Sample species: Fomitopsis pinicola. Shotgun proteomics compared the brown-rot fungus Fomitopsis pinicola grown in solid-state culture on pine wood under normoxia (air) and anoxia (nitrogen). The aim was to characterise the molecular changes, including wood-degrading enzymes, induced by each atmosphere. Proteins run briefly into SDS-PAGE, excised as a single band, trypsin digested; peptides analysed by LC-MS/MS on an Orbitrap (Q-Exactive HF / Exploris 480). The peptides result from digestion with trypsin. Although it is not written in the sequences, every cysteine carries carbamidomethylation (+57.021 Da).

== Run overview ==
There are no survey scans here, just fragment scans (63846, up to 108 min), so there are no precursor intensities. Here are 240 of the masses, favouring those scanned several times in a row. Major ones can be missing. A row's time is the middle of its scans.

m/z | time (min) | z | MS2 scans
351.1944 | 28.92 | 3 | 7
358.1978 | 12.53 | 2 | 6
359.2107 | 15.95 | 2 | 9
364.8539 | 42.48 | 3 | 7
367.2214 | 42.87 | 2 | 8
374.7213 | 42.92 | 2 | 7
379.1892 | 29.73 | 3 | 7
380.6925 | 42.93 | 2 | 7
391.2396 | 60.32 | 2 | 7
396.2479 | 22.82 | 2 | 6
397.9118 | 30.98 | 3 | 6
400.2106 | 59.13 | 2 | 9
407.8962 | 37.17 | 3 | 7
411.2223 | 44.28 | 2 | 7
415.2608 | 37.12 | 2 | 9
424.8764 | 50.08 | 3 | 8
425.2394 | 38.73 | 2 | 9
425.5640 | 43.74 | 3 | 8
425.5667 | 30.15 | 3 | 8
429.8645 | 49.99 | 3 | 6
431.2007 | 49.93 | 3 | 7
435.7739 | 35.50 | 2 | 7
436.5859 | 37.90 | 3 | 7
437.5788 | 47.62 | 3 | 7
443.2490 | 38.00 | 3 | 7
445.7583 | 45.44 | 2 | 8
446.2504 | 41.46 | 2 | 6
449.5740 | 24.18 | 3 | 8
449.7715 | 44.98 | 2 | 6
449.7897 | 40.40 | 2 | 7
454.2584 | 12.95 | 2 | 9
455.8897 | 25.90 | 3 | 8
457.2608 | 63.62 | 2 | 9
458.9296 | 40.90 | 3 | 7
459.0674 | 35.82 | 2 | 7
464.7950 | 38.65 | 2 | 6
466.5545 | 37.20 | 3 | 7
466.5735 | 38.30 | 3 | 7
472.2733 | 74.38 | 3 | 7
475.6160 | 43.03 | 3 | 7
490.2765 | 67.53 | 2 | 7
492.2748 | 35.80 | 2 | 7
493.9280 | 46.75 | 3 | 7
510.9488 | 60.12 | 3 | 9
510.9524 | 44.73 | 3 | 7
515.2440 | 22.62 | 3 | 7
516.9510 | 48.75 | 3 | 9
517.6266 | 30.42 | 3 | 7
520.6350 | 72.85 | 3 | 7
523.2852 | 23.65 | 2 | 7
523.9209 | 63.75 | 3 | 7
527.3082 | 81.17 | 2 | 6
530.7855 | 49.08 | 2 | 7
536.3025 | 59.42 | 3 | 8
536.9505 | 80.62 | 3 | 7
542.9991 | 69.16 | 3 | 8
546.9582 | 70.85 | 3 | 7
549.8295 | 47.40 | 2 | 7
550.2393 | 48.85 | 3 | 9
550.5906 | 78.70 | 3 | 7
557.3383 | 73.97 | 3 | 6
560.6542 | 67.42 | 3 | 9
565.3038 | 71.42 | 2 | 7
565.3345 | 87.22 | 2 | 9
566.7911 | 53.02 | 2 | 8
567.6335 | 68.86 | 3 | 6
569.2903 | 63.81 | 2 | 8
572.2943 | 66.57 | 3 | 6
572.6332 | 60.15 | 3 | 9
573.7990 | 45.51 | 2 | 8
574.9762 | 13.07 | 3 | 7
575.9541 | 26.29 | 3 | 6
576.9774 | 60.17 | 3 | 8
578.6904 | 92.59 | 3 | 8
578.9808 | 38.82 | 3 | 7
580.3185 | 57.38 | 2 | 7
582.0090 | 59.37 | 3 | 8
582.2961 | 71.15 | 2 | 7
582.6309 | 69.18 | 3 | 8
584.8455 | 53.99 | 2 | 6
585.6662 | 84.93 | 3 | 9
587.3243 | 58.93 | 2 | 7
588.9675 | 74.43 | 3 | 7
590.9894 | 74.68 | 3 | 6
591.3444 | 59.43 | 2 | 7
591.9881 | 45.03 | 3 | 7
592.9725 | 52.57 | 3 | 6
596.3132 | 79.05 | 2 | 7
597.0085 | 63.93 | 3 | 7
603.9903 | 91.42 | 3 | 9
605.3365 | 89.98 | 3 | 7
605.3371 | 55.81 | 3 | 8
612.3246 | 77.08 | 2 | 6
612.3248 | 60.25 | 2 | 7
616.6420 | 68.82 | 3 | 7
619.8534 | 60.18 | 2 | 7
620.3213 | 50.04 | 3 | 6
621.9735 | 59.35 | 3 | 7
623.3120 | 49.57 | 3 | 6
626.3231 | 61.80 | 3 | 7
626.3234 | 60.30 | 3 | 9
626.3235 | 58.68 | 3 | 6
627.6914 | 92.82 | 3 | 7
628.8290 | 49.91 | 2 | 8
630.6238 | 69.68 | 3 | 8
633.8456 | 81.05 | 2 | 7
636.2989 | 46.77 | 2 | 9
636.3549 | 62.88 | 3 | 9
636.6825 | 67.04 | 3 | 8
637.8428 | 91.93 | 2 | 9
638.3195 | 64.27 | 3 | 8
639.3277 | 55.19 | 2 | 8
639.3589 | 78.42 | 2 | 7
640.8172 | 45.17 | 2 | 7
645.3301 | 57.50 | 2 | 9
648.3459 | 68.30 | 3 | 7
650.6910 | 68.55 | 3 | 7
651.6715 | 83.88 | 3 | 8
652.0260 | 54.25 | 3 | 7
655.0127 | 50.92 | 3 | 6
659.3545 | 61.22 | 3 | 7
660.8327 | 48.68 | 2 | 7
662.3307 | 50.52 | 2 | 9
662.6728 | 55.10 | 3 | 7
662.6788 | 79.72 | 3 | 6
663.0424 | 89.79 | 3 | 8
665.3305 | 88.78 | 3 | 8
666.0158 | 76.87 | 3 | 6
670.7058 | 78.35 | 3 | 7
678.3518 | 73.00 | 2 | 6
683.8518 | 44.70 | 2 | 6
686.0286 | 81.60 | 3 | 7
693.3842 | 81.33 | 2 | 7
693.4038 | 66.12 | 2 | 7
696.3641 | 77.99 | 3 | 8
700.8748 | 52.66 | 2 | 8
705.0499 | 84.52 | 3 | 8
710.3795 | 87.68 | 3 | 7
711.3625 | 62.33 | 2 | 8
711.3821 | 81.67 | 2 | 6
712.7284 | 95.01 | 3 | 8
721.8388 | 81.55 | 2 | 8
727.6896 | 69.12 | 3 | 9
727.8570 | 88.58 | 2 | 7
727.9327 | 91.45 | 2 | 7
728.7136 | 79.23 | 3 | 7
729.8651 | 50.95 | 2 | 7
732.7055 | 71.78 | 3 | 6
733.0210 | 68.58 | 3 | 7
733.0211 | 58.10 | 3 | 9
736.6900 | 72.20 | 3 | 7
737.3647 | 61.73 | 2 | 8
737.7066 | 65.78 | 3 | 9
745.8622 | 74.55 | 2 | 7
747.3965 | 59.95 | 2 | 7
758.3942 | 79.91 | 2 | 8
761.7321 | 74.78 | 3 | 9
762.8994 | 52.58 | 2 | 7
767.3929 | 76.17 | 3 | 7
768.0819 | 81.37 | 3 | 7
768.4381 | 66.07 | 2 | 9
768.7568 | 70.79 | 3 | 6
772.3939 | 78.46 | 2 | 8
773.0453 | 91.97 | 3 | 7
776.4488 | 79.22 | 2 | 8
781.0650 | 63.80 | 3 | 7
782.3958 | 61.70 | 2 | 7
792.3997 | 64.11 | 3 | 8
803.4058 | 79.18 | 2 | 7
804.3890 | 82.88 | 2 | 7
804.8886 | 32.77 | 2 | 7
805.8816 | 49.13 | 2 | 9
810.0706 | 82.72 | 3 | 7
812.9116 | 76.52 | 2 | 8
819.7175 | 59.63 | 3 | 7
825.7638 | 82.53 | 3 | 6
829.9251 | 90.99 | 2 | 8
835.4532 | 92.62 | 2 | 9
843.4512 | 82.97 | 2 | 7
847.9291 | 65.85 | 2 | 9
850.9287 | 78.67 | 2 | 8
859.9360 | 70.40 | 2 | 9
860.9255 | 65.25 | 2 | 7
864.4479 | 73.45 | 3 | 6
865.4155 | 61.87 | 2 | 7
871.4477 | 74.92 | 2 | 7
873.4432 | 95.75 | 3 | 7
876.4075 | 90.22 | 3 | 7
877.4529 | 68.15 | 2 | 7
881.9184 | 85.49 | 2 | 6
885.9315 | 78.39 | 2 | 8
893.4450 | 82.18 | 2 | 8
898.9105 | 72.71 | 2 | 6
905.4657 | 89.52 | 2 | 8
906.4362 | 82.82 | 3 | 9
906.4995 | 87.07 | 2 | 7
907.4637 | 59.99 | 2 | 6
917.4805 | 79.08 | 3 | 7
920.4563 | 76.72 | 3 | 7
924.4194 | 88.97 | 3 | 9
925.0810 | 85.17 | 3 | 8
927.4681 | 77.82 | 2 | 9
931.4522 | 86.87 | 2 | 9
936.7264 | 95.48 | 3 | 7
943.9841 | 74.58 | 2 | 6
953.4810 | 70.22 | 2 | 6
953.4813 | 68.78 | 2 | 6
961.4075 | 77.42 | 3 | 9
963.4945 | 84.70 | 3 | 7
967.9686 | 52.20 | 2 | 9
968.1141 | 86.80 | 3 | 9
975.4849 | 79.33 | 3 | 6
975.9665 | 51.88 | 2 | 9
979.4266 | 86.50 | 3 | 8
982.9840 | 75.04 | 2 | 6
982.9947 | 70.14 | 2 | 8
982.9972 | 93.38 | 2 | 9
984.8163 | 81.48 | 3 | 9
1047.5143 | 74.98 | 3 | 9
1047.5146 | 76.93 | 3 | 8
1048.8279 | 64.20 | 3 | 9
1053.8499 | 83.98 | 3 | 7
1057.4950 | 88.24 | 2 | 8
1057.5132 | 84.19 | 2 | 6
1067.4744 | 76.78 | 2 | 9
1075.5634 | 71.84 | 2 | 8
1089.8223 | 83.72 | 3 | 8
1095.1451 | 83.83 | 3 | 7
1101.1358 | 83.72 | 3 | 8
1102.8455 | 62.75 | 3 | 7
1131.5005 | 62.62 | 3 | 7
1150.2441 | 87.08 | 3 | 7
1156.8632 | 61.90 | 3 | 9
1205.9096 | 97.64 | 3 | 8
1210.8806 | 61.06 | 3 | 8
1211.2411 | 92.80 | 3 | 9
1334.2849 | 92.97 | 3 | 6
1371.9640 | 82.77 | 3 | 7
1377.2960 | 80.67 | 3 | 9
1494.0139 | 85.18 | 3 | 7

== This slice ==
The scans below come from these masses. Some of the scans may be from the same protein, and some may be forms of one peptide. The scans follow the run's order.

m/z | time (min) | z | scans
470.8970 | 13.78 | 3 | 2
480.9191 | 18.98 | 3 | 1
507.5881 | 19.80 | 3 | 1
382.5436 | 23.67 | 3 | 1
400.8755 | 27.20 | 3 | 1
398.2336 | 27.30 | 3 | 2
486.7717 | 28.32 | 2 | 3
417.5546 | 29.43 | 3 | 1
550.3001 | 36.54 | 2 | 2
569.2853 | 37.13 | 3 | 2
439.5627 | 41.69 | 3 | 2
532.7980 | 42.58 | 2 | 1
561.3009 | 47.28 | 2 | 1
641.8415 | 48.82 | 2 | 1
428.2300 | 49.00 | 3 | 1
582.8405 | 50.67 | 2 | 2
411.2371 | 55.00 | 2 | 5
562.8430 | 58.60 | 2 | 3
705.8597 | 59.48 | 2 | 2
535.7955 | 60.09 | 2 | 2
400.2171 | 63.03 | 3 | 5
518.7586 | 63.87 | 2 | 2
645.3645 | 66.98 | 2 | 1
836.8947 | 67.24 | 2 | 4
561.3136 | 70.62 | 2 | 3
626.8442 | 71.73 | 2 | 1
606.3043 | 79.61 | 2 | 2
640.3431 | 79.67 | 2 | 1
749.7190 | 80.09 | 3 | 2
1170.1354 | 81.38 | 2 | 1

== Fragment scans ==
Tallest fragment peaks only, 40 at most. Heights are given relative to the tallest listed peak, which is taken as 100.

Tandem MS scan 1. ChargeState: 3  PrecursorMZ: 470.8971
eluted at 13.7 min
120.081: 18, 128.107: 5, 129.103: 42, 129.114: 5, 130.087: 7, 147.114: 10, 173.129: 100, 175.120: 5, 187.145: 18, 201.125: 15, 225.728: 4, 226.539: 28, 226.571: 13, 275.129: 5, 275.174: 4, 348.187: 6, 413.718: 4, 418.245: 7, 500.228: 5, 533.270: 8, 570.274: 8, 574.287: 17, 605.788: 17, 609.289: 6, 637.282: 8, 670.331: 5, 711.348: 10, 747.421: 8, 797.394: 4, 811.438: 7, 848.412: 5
Labelled peaks:
120.081	imm(F)
129.103	y1-H2O
130.087	y1-NH3
147.114	y1
173.129	a2
201.125	b2
275.129	int HH
348.187	y3
570.274	y10²⁺
574.287	y5
605.788	y11²⁺
711.348	y6
848.412	y7
Top hit: SIAGSFHHPESNK 99%
Protein: Uncharacterized protein (FOMPIDRAFT_1023270, S8EDQ6, Fomitopsis schrenkii)

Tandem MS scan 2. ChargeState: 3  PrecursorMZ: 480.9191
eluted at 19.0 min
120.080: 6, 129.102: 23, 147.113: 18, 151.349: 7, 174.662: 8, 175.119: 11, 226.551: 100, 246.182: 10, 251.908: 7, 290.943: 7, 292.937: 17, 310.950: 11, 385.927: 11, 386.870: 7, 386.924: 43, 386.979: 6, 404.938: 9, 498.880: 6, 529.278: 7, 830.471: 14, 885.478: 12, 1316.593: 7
Labelled peaks: no ion series assigned
Top hit: no reliable match

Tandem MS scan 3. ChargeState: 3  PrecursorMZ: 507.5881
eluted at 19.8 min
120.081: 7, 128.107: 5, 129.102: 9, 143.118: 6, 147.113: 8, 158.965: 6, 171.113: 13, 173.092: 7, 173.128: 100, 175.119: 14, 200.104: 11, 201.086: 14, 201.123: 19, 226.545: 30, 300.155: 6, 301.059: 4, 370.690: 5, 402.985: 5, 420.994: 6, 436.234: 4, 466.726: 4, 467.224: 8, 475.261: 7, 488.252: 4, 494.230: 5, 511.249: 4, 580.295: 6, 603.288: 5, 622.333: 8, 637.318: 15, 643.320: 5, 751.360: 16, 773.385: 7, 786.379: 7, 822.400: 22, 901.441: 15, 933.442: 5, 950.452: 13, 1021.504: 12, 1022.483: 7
Labelled peaks:
143.118	int AV-CO
171.113	int AV
173.092	int EA-CO
173.128	a2
175.119	y1
200.104	int AQ
201.086	int EA
201.123	b2
300.155	int EAV
467.224	y9-NH3²⁺
511.249	y10²⁺
580.295	y5
637.318	y6
751.360	y7
822.400	y8
950.452	y9
1021.504	y10
Top hit: SIEAVAQANGPNGHR 99%
Protein: FMN hydroxy acid dehydrogenase domain-containing protein (FOMPIDRAFT_1023862, S8E6K3, Fomitopsis schrenkii)

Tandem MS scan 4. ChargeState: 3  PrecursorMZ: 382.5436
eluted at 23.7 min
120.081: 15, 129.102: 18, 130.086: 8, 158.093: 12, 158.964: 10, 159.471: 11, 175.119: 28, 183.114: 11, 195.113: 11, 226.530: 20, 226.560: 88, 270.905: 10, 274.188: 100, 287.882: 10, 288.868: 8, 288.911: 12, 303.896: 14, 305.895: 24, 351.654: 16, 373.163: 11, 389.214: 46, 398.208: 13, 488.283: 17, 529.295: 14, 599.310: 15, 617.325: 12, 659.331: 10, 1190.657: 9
Labelled peaks:
158.093	y1-NH3
175.119	y1
195.113	y3²⁺
274.188	y2
389.214	y3
398.208	b4-H2O
488.283	y4
529.295	b5
599.310	y5-H2O
617.325	y5
Top hit: KGTELEVDVR 99%
Protein: Aminomethyltransferase (FOMPIDRAFT_1026007, S8F7U3, Fomitopsis schrenkii)

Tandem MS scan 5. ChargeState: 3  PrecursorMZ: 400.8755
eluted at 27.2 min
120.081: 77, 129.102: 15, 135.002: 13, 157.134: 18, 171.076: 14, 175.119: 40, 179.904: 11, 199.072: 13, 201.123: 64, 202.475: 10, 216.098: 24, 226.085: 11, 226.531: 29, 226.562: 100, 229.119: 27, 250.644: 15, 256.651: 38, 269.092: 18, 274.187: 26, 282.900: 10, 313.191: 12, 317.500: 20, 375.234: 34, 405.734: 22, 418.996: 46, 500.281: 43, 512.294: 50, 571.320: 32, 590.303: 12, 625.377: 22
Labelled peaks:
120.081	imm(F)
175.119	y1
201.123	int TV
216.098	a2
226.085	b2-H2O
256.651	y4²⁺
274.187	y2
313.191	y5²⁺
375.234	y3
405.734	y7²⁺
512.294	y4
625.377	y5
Top hit: NEFNALHTVR 99%
Protein: Aminoglycoside phosphotransferase domain-containing protein (FOMPIDRAFT_1029701, S8FJX8, Fomitopsis schrenkii)

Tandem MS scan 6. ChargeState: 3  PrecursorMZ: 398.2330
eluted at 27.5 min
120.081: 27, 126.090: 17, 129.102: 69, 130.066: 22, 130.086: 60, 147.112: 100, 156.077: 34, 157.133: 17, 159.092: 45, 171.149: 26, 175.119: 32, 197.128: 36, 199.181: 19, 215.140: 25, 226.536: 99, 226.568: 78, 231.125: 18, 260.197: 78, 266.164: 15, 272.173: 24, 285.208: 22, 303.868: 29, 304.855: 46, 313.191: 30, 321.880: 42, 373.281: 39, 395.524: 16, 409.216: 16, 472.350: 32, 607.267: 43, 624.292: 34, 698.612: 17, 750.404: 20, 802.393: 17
Labelled peaks:
129.102	y1-H2O
130.086	y1-NH3
147.112	y1
159.092	imm(W)
260.197	y2
266.164	b2
285.208	y5²⁺
373.281	y3
472.350	y4
607.267	b5-NH3
624.292	b5
802.393	b7-H2O
Top hit: KHWDGPVILK 99%
Protein: FMN hydroxy acid dehydrogenase domain-containing protein (FOMPIDRAFT_1023862, S8E6K3, Fomitopsis schrenkii)

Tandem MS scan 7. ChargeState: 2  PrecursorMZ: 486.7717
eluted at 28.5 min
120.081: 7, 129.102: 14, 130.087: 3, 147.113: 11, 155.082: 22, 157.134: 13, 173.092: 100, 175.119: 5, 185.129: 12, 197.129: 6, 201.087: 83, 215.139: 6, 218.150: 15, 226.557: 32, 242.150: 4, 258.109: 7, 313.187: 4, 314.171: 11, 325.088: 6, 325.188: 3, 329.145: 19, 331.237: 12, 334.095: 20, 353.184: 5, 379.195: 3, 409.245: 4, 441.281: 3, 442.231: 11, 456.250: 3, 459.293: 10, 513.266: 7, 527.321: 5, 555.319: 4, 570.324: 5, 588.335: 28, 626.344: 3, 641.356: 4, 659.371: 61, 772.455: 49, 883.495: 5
Labelled peaks:
129.102	y1-H2O
130.087	y1-NH3
147.113	y1
157.134	int LA-CO
173.092	a2
185.129	int LA
201.087	b2
218.150	y2
242.150	int QL
258.109	int EQ
313.187	int QLA
314.171	b3
329.145	int AEQ
331.237	y3
441.281	y4-H2O
442.231	int LAEQ
459.293	y4
570.324	y5-H2O
588.335	y5
641.356	y6-H2O
659.371	y6
772.455	y7
883.495	y8-H2O
Top hit: AELAEQLAK 99%
Protein: 40S ribosomal protein S24 (FOMPIDRAFT_1114147, S8EGT4, Fomitopsis schrenkii)

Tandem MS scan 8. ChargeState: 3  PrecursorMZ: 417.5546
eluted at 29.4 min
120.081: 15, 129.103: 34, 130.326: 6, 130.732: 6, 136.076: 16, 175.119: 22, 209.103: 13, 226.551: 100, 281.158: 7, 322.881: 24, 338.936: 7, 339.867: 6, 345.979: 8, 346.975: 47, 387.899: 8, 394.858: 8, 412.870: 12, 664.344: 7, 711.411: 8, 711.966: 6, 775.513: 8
Labelled peaks: no ion series assigned
Top hit: unassigned

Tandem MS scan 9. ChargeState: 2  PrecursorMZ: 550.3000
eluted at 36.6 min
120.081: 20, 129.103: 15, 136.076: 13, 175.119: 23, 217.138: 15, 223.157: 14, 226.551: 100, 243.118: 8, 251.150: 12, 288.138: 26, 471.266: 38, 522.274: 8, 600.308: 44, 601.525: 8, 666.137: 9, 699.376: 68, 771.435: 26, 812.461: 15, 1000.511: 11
Labelled peaks:
129.103	a2
175.119	y1
288.138	b3
471.266	y5
600.308	y6
699.376	y7
812.461	y8
Top hit: VGMIVEGAPAR 99%
Protein: Aminomethyltransferase (FOMPIDRAFT_1026007, S8F7U3, Fomitopsis schrenkii)

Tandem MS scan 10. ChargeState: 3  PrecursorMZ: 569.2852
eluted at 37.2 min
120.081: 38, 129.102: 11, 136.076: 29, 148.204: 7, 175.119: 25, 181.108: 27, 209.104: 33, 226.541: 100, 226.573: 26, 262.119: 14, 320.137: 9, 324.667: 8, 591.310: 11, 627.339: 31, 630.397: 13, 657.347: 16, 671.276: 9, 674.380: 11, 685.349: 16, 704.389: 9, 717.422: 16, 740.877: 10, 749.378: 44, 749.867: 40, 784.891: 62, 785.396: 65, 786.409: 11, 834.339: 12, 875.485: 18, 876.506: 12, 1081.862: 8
Labelled peaks:
120.081	imm(F)
136.076	imm(Y)
175.119	y1
181.108	a2
209.104	b2
320.137	b3-H2O
627.339	y11²⁺
657.347	y6-NH3
671.276	b6
749.378	y13²⁺
784.891	y14²⁺
785.396	y14²⁺ iso1
834.339	b7
Top hit: HAEDAFYVVTNAGRR 99%
Protein: Aminomethyltransferase (FOMPIDRAFT_1026007, S8F7U3, Fomitopsis schrenkii)

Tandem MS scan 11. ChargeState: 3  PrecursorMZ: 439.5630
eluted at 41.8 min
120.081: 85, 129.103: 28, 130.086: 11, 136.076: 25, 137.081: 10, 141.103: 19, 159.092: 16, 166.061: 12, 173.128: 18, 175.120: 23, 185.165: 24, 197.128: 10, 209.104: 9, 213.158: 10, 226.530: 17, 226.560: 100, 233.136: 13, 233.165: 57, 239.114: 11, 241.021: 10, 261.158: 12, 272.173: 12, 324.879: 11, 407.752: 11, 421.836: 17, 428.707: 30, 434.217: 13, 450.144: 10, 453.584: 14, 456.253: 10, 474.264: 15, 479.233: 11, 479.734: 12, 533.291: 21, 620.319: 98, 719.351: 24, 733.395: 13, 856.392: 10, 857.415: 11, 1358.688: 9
Labelled peaks:
120.081	imm(F)
175.120	y1
185.165	a2
213.158	b2
272.173	y2
428.707	y7²⁺
479.233	y8²⁺
479.734	y8²⁺ iso1
533.291	y4
719.351	y6
Top hit: IVFTHADFNPR 99%
Protein: Aminoglycoside phosphotransferase domain-containing protein (FOMPIDRAFT_1029701, S8FJX8, Fomitopsis schrenkii)

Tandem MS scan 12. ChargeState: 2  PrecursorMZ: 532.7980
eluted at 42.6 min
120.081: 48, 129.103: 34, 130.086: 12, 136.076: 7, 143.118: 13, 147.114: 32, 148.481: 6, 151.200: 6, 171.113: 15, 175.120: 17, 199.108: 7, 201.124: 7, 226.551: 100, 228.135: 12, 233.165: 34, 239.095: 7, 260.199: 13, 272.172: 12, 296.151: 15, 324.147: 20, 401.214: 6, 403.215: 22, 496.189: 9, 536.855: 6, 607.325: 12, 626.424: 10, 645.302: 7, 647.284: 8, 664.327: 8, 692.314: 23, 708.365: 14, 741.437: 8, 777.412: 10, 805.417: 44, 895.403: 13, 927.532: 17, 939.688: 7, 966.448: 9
Relative to scan 6, this peptide measures about 128.10 Da lighter. Shared peaks include scan 6's y1 and y2. Moved by the same mass: that scan's b5 to 496.189 (b4 here).
Labelled peaks:
129.103	y1-H2O
130.086	y1-NH3
147.114	y1
260.199	y2
296.151	a2
324.147	b2
496.189	b4
626.424	y6
692.314	b6
741.437	y7
927.532	y8
Top hit: HWDGPVILK 99%
Protein: FMN hydroxy acid dehydrogenase domain-containing protein (FOMPIDRAFT_1023862, S8E6K3, Fomitopsis schrenkii)

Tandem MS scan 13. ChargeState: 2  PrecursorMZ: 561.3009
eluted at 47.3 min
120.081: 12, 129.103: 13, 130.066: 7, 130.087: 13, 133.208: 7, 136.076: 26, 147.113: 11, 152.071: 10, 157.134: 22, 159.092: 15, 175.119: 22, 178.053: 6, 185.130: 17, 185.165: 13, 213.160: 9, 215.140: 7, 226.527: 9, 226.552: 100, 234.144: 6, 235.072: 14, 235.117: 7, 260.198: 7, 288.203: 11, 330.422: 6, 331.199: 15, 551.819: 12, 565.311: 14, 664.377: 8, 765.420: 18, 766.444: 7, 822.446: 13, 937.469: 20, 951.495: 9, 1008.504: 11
Labelled peaks:
120.081	imm(F)
157.134	a2
175.119	y1
185.130	b2
565.311	y5
664.377	y6
765.420	y7
822.446	y8
937.469	y9
1008.504	y10
Top hit: LADGTVGVFSR 99%
Protein: DNA ligase (FOMPIDRAFT_1034966, S8EM05, Fomitopsis schrenkii)

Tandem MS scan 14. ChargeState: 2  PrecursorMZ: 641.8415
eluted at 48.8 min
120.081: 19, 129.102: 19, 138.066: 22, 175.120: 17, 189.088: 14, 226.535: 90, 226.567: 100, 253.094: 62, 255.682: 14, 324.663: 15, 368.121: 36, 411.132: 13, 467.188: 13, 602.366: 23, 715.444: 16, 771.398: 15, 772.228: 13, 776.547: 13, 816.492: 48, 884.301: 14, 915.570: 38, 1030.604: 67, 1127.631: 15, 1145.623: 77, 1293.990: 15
Labelled peaks:
175.120	y1
253.094	b2
368.121	b3
467.188	b4
602.366	y5
715.444	y6
816.492	y7
915.570	y8
1030.604	y9
1145.623	y10
Top hit: HDDVTISLLNR 99%
Protein: FMN hydroxy acid dehydrogenase domain-containing protein (FOMPIDRAFT_1023862, S8E6K3, Fomitopsis schrenkii)

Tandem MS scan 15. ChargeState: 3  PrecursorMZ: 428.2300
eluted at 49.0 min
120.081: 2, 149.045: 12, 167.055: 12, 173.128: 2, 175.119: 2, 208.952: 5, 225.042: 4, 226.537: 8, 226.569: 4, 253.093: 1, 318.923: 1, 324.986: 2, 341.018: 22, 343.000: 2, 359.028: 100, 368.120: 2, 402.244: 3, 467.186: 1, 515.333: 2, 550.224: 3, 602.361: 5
The same neutral mass as scan 14, at another charge and at about the same time. Shared peaks include scan 14's b2, b3, b4, y1 and y5.
Labelled peaks:
175.119	y1
253.093	b2
368.120	b3
402.244	y3
467.186	b4
515.333	y4
550.224	b5-H2O
602.361	y5
Top hit: HDDVTISLLNR 90%
Protein: FMN hydroxy acid dehydrogenase domain-containing protein (FOMPIDRAFT_1023862, S8E6K3, Fomitopsis schrenkii)

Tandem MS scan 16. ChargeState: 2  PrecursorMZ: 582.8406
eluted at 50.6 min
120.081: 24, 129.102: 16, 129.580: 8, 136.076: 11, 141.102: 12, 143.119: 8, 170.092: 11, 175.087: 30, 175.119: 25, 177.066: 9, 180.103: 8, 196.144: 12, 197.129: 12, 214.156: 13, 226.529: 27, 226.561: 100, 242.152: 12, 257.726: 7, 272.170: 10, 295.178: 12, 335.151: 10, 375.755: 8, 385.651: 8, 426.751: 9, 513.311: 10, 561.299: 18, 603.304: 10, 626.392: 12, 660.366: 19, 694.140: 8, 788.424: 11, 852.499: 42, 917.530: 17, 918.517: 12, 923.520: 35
Labelled peaks:
175.119	y1
214.156	a2
242.152	b2
272.170	y2
295.178	b3-H2O
426.751	y7²⁺
513.311	y4
626.392	y5
852.499	y7
923.520	y8
Top hit: QIAPEILQPR 99%
Protein: Aminoglycoside phosphotransferase domain-containing protein (FOMPIDRAFT_1029701, S8FJX8, Fomitopsis schrenkii)

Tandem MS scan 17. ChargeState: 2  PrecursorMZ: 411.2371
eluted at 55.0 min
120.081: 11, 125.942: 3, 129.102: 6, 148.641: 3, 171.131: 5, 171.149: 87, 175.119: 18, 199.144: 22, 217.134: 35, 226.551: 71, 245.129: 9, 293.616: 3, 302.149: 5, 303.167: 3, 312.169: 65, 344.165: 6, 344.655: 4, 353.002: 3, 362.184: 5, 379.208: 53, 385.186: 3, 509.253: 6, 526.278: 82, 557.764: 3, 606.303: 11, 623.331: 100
Labelled peaks:
120.081	imm(F)
171.149	a2
175.119	y1
199.144	b2
217.134	int PF-CO
245.129	int PF
302.149	int PFG
312.169	y5²⁺
362.184	y3-NH3
379.208	y3
509.253	y4-NH3
526.278	y4
606.303	y5-NH3
623.331	y5
Top hit: VVPFGFR 98%
Protein: 40S ribosomal protein S24 (FOMPIDRAFT_1114147, S8EGT4, Fomitopsis schrenkii)

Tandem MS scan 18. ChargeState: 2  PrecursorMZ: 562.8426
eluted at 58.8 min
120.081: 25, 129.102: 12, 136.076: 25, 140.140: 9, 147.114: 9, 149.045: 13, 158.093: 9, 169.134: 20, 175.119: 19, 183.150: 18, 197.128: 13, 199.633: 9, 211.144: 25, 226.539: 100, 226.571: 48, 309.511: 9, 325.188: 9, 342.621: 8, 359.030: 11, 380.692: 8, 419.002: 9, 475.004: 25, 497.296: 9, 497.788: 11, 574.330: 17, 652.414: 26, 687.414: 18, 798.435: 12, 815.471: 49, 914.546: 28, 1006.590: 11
Labelled peaks:
158.093	y1-NH3
175.119	y1
183.150	a2
211.144	b2
325.188	int PVQ
497.296	y10-H2O²⁺
497.788	y10-NH3²⁺
574.330	y6
687.414	y7
815.471	y8
914.546	y9
Top hit: LPVQLTGLGAR 75% or IPVQLTGLGAR 25%
Leucine and isoleucine cannot be told apart here.
Protein: Aminomethyltransferase (FOMPIDRAFT_1026007, S8F7U3, Fomitopsis schrenkii)

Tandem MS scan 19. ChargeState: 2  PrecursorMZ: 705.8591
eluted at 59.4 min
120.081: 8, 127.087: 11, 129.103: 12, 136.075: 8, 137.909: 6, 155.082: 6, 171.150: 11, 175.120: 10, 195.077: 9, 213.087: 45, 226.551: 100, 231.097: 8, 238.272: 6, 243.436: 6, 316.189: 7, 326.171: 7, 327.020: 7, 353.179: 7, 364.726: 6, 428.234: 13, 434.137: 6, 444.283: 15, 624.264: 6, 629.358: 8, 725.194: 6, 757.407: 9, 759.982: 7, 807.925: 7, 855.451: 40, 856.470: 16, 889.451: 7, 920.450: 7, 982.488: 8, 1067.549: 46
Labelled peaks:
129.103	y1-H2O
213.087	b2-H2O
231.097	b2
316.189	a3
326.171	b3-H2O
428.234	y8²⁺
444.283	y4
624.264	int PDPEAN
629.358	y6
855.451	y8
1067.549	y10
Top hit: [Acetyl]-STLPDPEANPVTK 90%
Protein: FMN hydroxy acid dehydrogenase domain-containing protein (FOMPIDRAFT_1023862, S8E6K3, Fomitopsis schrenkii)

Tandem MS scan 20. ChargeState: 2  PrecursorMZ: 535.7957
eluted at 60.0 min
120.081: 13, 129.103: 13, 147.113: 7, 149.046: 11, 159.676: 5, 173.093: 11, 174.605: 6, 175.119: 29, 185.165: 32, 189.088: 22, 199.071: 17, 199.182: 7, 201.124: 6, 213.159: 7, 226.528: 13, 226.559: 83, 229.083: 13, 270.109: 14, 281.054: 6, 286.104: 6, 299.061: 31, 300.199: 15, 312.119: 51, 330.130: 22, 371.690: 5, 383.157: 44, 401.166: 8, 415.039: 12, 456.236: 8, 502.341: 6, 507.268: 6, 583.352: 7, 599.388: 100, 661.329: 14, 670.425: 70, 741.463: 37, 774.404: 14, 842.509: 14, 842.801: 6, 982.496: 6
Labelled peaks:
173.093	int TA
175.119	y1
229.083	b2
300.199	y5²⁺
312.119	b3-H2O
330.130	b3
383.157	b4-H2O
401.166	b4
502.341	y4
599.388	y5
670.425	y6
741.463	y7
842.509	y8
Top hit: [Acetyl]-ADTAAPITIR 99%
Protein: 40S ribosomal protein S24 (FOMPIDRAFT_1114147, S8EGT4, Fomitopsis schrenkii)

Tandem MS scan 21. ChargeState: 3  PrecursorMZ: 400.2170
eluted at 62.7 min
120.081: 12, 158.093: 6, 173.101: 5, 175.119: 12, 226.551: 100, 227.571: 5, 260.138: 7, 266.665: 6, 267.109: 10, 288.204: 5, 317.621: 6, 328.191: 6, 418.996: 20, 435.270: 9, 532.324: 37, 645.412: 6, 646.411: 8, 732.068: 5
Labelled peaks:
120.081	imm(F)
158.093	y1-NH3
175.119	y1
260.138	a2
266.665	y4²⁺
288.204	y2
435.270	y3
532.324	y4
645.412	y5
Top hit: TWEHLPFIR 99%
Protein: FMN hydroxy acid dehydrogenase domain-containing protein (FOMPIDRAFT_1023862, S8E6K3, Fomitopsis schrenkii)

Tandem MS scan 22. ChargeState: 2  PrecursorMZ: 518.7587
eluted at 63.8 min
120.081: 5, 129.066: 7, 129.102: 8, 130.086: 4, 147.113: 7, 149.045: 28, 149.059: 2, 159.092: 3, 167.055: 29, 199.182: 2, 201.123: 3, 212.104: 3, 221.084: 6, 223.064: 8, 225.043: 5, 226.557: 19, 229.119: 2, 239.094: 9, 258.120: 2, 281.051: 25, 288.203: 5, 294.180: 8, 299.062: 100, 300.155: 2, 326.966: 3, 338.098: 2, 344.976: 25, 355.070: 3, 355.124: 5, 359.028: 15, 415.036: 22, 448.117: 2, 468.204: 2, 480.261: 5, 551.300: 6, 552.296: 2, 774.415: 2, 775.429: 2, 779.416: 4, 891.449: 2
Labelled peaks:
120.081	imm(F)
129.102	y1-H2O
130.086	y1-NH3
147.113	y1
159.092	imm(W)
294.180	y2
355.124	b3-H2O
468.204	b4-H2O
480.261	y3
551.300	y4
779.416	y6
Top hit: EQDLAWFK 90%
Protein: Aminomethyltransferase (FOMPIDRAFT_1026007, S8F7U3, Fomitopsis schrenkii)

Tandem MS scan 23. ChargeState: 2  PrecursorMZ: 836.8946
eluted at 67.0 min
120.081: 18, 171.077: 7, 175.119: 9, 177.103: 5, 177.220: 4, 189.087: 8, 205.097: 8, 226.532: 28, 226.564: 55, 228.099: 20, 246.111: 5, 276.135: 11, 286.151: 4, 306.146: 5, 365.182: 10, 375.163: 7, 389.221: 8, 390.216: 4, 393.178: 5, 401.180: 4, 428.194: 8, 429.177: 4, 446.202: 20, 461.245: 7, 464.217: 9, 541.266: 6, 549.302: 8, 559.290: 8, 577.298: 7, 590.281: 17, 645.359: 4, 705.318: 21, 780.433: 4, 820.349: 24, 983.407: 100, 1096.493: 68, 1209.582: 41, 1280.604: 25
Labelled peaks:
120.081	imm(F)
171.077	b2-H2O
175.119	y1
177.103	int GF-CO
189.087	b2
205.097	int GF
228.099	b3-H2O
246.111	b3
276.135	int GFA
286.151	y2-NH3
306.146	int TGF
365.182	a4
375.163	b4-H2O
389.221	int GFAL
390.216	y3
393.178	b4
446.202	b5-H2O
461.245	y4
464.217	b5
549.302	a6
559.290	b6-H2O
577.298	b6
590.281	y5
705.318	y6
820.349	y7
983.407	y8
1096.493	y9
1209.582	y10
1280.604	y11
Top hit: STGFALIYDDEASQR 99%
Protein: 40S ribosomal protein S24 (FOMPIDRAFT_1114147, S8EGT4, Fomitopsis schrenkii)

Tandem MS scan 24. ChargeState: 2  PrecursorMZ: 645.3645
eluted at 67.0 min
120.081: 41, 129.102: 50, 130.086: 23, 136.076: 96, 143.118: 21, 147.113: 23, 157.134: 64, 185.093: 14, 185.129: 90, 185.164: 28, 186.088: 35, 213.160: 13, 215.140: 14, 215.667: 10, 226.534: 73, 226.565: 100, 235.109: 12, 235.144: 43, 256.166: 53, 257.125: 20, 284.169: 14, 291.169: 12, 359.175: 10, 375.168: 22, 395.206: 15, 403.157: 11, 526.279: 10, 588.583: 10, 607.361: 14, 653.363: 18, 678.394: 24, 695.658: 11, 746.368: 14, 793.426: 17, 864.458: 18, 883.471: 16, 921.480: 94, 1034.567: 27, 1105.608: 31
Labelled peaks:
136.076	imm(Y)
157.134	a2
185.129	b2
185.164	int VL-CO
213.160	int VL
256.166	b3
395.206	y3
607.361	y5
678.394	y6
793.426	y7
864.458	y8
921.480	y9
1034.567	y10
1105.608	y11
Top hit: AIALGADAVLYGR 99%
Protein: FMN hydroxy acid dehydrogenase domain-containing protein (FOMPIDRAFT_1023862, S8E6K3, Fomitopsis schrenkii)

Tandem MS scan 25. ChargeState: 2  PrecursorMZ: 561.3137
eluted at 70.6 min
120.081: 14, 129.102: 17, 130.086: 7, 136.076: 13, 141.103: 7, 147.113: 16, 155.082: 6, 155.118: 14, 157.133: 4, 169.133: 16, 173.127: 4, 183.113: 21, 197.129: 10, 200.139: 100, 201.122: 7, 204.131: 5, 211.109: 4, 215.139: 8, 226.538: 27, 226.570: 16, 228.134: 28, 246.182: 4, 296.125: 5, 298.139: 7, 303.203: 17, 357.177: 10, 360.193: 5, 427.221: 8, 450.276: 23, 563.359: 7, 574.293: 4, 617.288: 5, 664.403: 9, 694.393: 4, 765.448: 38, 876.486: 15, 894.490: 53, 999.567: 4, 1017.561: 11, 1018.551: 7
Labelled peaks:
120.081	imm(F)
129.102	y1-H2O
130.086	y1-NH3
147.113	y1
197.129	int TL-H2O
200.139	a2
211.109	b2-NH3
215.139	int TL
228.134	b2
246.182	y2
303.203	y3
357.177	b3
450.276	y4
563.359	y5
664.403	y6
765.448	y7
876.486	y8-H2O
894.490	y8
Top hit: NLETTLFGVK 99%
Protein: FMN hydroxy acid dehydrogenase domain-containing protein (FOMPIDRAFT_1023862, S8E6K3, Fomitopsis schrenkii)

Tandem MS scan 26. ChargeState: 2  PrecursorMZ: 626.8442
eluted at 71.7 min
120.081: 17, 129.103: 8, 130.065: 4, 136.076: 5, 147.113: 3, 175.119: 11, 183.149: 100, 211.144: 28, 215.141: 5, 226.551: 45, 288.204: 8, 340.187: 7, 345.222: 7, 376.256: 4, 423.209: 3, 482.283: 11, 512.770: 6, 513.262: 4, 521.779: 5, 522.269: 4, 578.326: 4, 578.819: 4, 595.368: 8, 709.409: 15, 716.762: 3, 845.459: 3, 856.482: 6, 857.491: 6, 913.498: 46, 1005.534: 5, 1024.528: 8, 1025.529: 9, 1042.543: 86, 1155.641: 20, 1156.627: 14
Labelled peaks:
120.081	imm(F)
175.119	y1
183.149	a2
211.144	b2
340.187	b3
345.222	y3
482.283	y4
512.770	y9-H2O²⁺
513.262	y9-NH3²⁺
521.779	y9²⁺
578.326	y10²⁺
595.368	y5
709.409	y6
856.482	y7
857.491	y7 iso1
913.498	y8
1024.528	y9-H2O
1025.529	y9-NH3
1042.543	y9
1155.641	y10
Top hit: PLEGFNLHVAR 50% or PIEGFNLHVAR 50%
Leucine and isoleucine cannot be told apart here.
Protein: Aminomethyltransferase (FOMPIDRAFT_1026007, S8F7U3, Fomitopsis schrenkii)

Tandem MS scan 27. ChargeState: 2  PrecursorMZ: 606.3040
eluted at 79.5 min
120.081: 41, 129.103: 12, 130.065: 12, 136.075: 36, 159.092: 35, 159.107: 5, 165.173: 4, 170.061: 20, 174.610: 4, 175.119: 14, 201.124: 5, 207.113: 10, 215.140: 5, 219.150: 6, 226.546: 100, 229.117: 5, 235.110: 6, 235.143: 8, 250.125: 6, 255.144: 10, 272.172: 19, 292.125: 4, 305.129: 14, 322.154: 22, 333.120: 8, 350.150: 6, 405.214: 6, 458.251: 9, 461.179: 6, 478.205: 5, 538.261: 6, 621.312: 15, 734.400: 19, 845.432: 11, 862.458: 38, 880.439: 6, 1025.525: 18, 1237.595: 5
Labelled peaks:
136.075	imm(Y)
159.092	imm(W)
175.119	y1
255.144	y2-NH3
272.172	y2
322.154	a2
350.150	b2
405.214	int YQL
458.251	y3
461.179	b3-NH3
478.205	b3
621.312	y4
734.400	y5
845.432	y6-NH3
862.458	y6
1025.525	y7
Top hit: WYQLYWPR 99%
Protein: FMN hydroxy acid dehydrogenase domain-containing protein (FOMPIDRAFT_1023862, S8E6K3, Fomitopsis schrenkii)

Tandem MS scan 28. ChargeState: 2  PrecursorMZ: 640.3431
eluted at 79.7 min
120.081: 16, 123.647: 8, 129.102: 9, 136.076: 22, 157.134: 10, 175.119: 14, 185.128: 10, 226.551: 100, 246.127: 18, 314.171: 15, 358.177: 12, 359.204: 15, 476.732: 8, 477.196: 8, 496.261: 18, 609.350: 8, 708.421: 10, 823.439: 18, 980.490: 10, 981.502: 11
Labelled peaks:
120.081	imm(F)
175.119	y1
314.171	int VVD
358.177	b3
359.204	y3
496.261	y4
609.350	y5
708.421	y6
823.439	y7
Top hit: [Gln->pyro-Glu]-QFVVDVLHPSR 99%
Protein: 40S ribosomal protein S24 (FOMPIDRAFT_1114147, S8EGT4, Fomitopsis schrenkii)

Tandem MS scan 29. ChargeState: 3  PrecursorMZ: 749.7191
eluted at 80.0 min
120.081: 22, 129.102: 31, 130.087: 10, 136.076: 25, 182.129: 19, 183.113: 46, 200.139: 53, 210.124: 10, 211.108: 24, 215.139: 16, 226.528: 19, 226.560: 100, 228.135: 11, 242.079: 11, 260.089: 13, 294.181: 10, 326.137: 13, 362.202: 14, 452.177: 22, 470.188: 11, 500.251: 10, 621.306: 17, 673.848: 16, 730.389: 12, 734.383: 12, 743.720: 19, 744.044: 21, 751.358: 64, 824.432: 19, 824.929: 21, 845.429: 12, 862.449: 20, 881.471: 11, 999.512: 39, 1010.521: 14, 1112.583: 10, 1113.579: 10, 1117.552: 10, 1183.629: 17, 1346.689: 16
Labelled peaks:
129.102	y1-H2O
130.087	y1-NH3
136.076	imm(Y)
200.139	a2
210.124	b2-H2O
211.108	b2-NH3
215.139	int TL
228.135	b2
242.079	int DGS-H2O
260.089	int DGS
326.137	b3-NH3
362.202	y3
470.188	b5-NH3
500.251	y8²⁺
621.306	y5
673.848	y11²⁺
730.389	y12²⁺
734.383	y6
743.720	precursor-H2O³⁺
744.044	precursor-NH3³⁺
824.432	y14²⁺
824.929	y14²⁺ iso1
845.429	y7-NH3
862.449	y7
999.512	y8
1010.521	y18²⁺
1112.583	y9
1113.579	y9 iso1
1117.552	b11-H2O
1183.629	y10
1346.689	y11
Top hit: QVDGSLSTLYALHQIMQSQK 99%
Protein: FMN hydroxy acid dehydrogenase domain-containing protein (FOMPIDRAFT_1023862, S8E6K3, Fomitopsis schrenkii)

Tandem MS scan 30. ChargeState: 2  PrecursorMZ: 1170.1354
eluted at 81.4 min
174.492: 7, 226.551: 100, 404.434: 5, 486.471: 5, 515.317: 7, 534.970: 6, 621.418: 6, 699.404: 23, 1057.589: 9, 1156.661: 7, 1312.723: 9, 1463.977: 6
Labelled peaks:
515.317	y5
699.404	y7
1057.589	y11
1156.661	y12
Top hit: IFAPNGGEQLGVVTSGIPSPTLGK 60%
Protein: Aminomethyltransferase (FOMPIDRAFT_1026007, S8F7U3, Fomitopsis schrenkii), if the peptide is right

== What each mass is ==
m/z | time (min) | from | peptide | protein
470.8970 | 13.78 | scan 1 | SIAGSFHHPESNK | Uncharacterized protein (S8EDQ6)
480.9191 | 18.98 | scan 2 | no label | -
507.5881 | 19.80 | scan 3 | SIEAVAQANGPNGHR | FMN hydroxy acid dehydrogenase domain-containing protein (S8E6K3)
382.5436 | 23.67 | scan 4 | KGTELEVDVR | Aminomethyltransferase (S8F7U3)
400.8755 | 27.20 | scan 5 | NEFNALHTVR | Aminoglycoside phosphotransferase domain-containing protein (S8FJX8)
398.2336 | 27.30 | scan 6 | KHWDGPVILK | FMN hydroxy acid dehydrogenase domain-containing protein (S8E6K3)
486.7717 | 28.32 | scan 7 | AELAEQLAK | 40S ribosomal protein S24 (S8EGT4)
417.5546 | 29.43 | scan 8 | no label | -
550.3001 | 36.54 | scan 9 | VGMIVEGAPAR | Aminomethyltransferase (S8F7U3)
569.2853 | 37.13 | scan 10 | HAEDAFYVVTNAGRR | Aminomethyltransferase (S8F7U3)
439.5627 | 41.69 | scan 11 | IVFTHADFNPR | Aminoglycoside phosphotransferase domain-containing protein (S8FJX8)
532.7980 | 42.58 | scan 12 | HWDGPVILK | FMN hydroxy acid dehydrogenase domain-containing protein (S8E6K3)
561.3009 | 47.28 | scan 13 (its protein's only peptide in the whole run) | LADGTVGVFSR | DNA ligase (S8EM05) (rests on one peptide)
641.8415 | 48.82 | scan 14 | HDDVTISLLNR | FMN hydroxy acid dehydrogenase domain-containing protein (S8E6K3)
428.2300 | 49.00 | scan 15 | HDDVTISLLNR | FMN hydroxy acid dehydrogenase domain-containing protein (S8E6K3)
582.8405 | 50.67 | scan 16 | QIAPEILQPR | Aminoglycoside phosphotransferase domain-containing protein (S8FJX8)
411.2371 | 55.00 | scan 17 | VVPFGFR | 40S ribosomal protein S24 (S8EGT4)
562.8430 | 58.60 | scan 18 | LPVQLTGLGAR (I or L uncertain) | Aminomethyltransferase (S8F7U3)
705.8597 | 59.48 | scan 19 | [Acetyl]-STLPDPEANPVTK | FMN hydroxy acid dehydrogenase domain-containing protein (S8E6K3)
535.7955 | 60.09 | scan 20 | [Acetyl]-ADTAAPITIR | 40S ribosomal protein S24 (S8EGT4)
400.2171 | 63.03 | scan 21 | TWEHLPFIR | FMN hydroxy acid dehydrogenase domain-containing protein (S8E6K3)
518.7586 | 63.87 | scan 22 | EQDLAWFK | Aminomethyltransferase (S8F7U3)
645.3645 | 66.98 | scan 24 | AIALGADAVLYGR | FMN hydroxy acid dehydrogenase domain-containing protein (S8E6K3)
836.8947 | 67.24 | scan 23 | STGFALIYDDEASQR | 40S ribosomal protein S24 (S8EGT4)
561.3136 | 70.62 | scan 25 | NLETTLFGVK | FMN hydroxy acid dehydrogenase domain-containing protein (S8E6K3)
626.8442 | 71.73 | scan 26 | PLEGFNLHVAR (I or L uncertain) | Aminomethyltransferase (S8F7U3)
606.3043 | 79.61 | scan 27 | WYQLYWPR | FMN hydroxy acid dehydrogenase domain-containing protein (S8E6K3)
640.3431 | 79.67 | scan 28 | [Gln->pyro-Glu]-QFVVDVLHPSR | 40S ribosomal protein S24 (S8EGT4)
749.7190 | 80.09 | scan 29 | QVDGSLSTLYALHQIMQSQK | FMN hydroxy acid dehydrogenase domain-containing protein (S8E6K3)
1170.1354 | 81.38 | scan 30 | IFAPNGGEQLGVVTSGIPSPTLGK (uncertain) | Aminomethyltransferase (S8F7U3), if the peptide is right

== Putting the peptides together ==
- Scans 3, 6, 12, 14, 15, 19, 21, 24, 25, 27 and 29: 10 peptides of FMN hydroxy acid dehydrogenase domain-containing protein (FOMPIDRAFT_1023862, S8E6K3, Fomitopsis schrenkii). These scans cover residues 2-14, 94-103, 147-180, 283-301, 329-348 and 375-387 of its 438 residues.
- Scans 4, 9, 10, 18, 22 and 26: 6 peptides of Aminomethyltransferase (FOMPIDRAFT_1026007, S8F7U3, Fomitopsis schrenkii). These scans cover residues 88-110, 169-179, 207-217, 277-287 and 329-338 of its 360 residues. Scan 30 may belong here too.
- Scans 5, 11 and 16: 3 peptides of Aminoglycoside phosphotransferase domain-containing protein (FOMPIDRAFT_1029701, S8FJX8, Fomitopsis schrenkii). These scans cover residues 210-219, 276-285 and 409-419 of its 486 residues.
- Scans 7, 17, 20, 23 and 28: 5 peptides of 40S ribosomal protein S24 (FOMPIDRAFT_1114147, S8EGT4, Fomitopsis schrenkii). These scans cover residues 3-12, 26-36, 42-50, 59-65 and 73-87 of its 138 residues.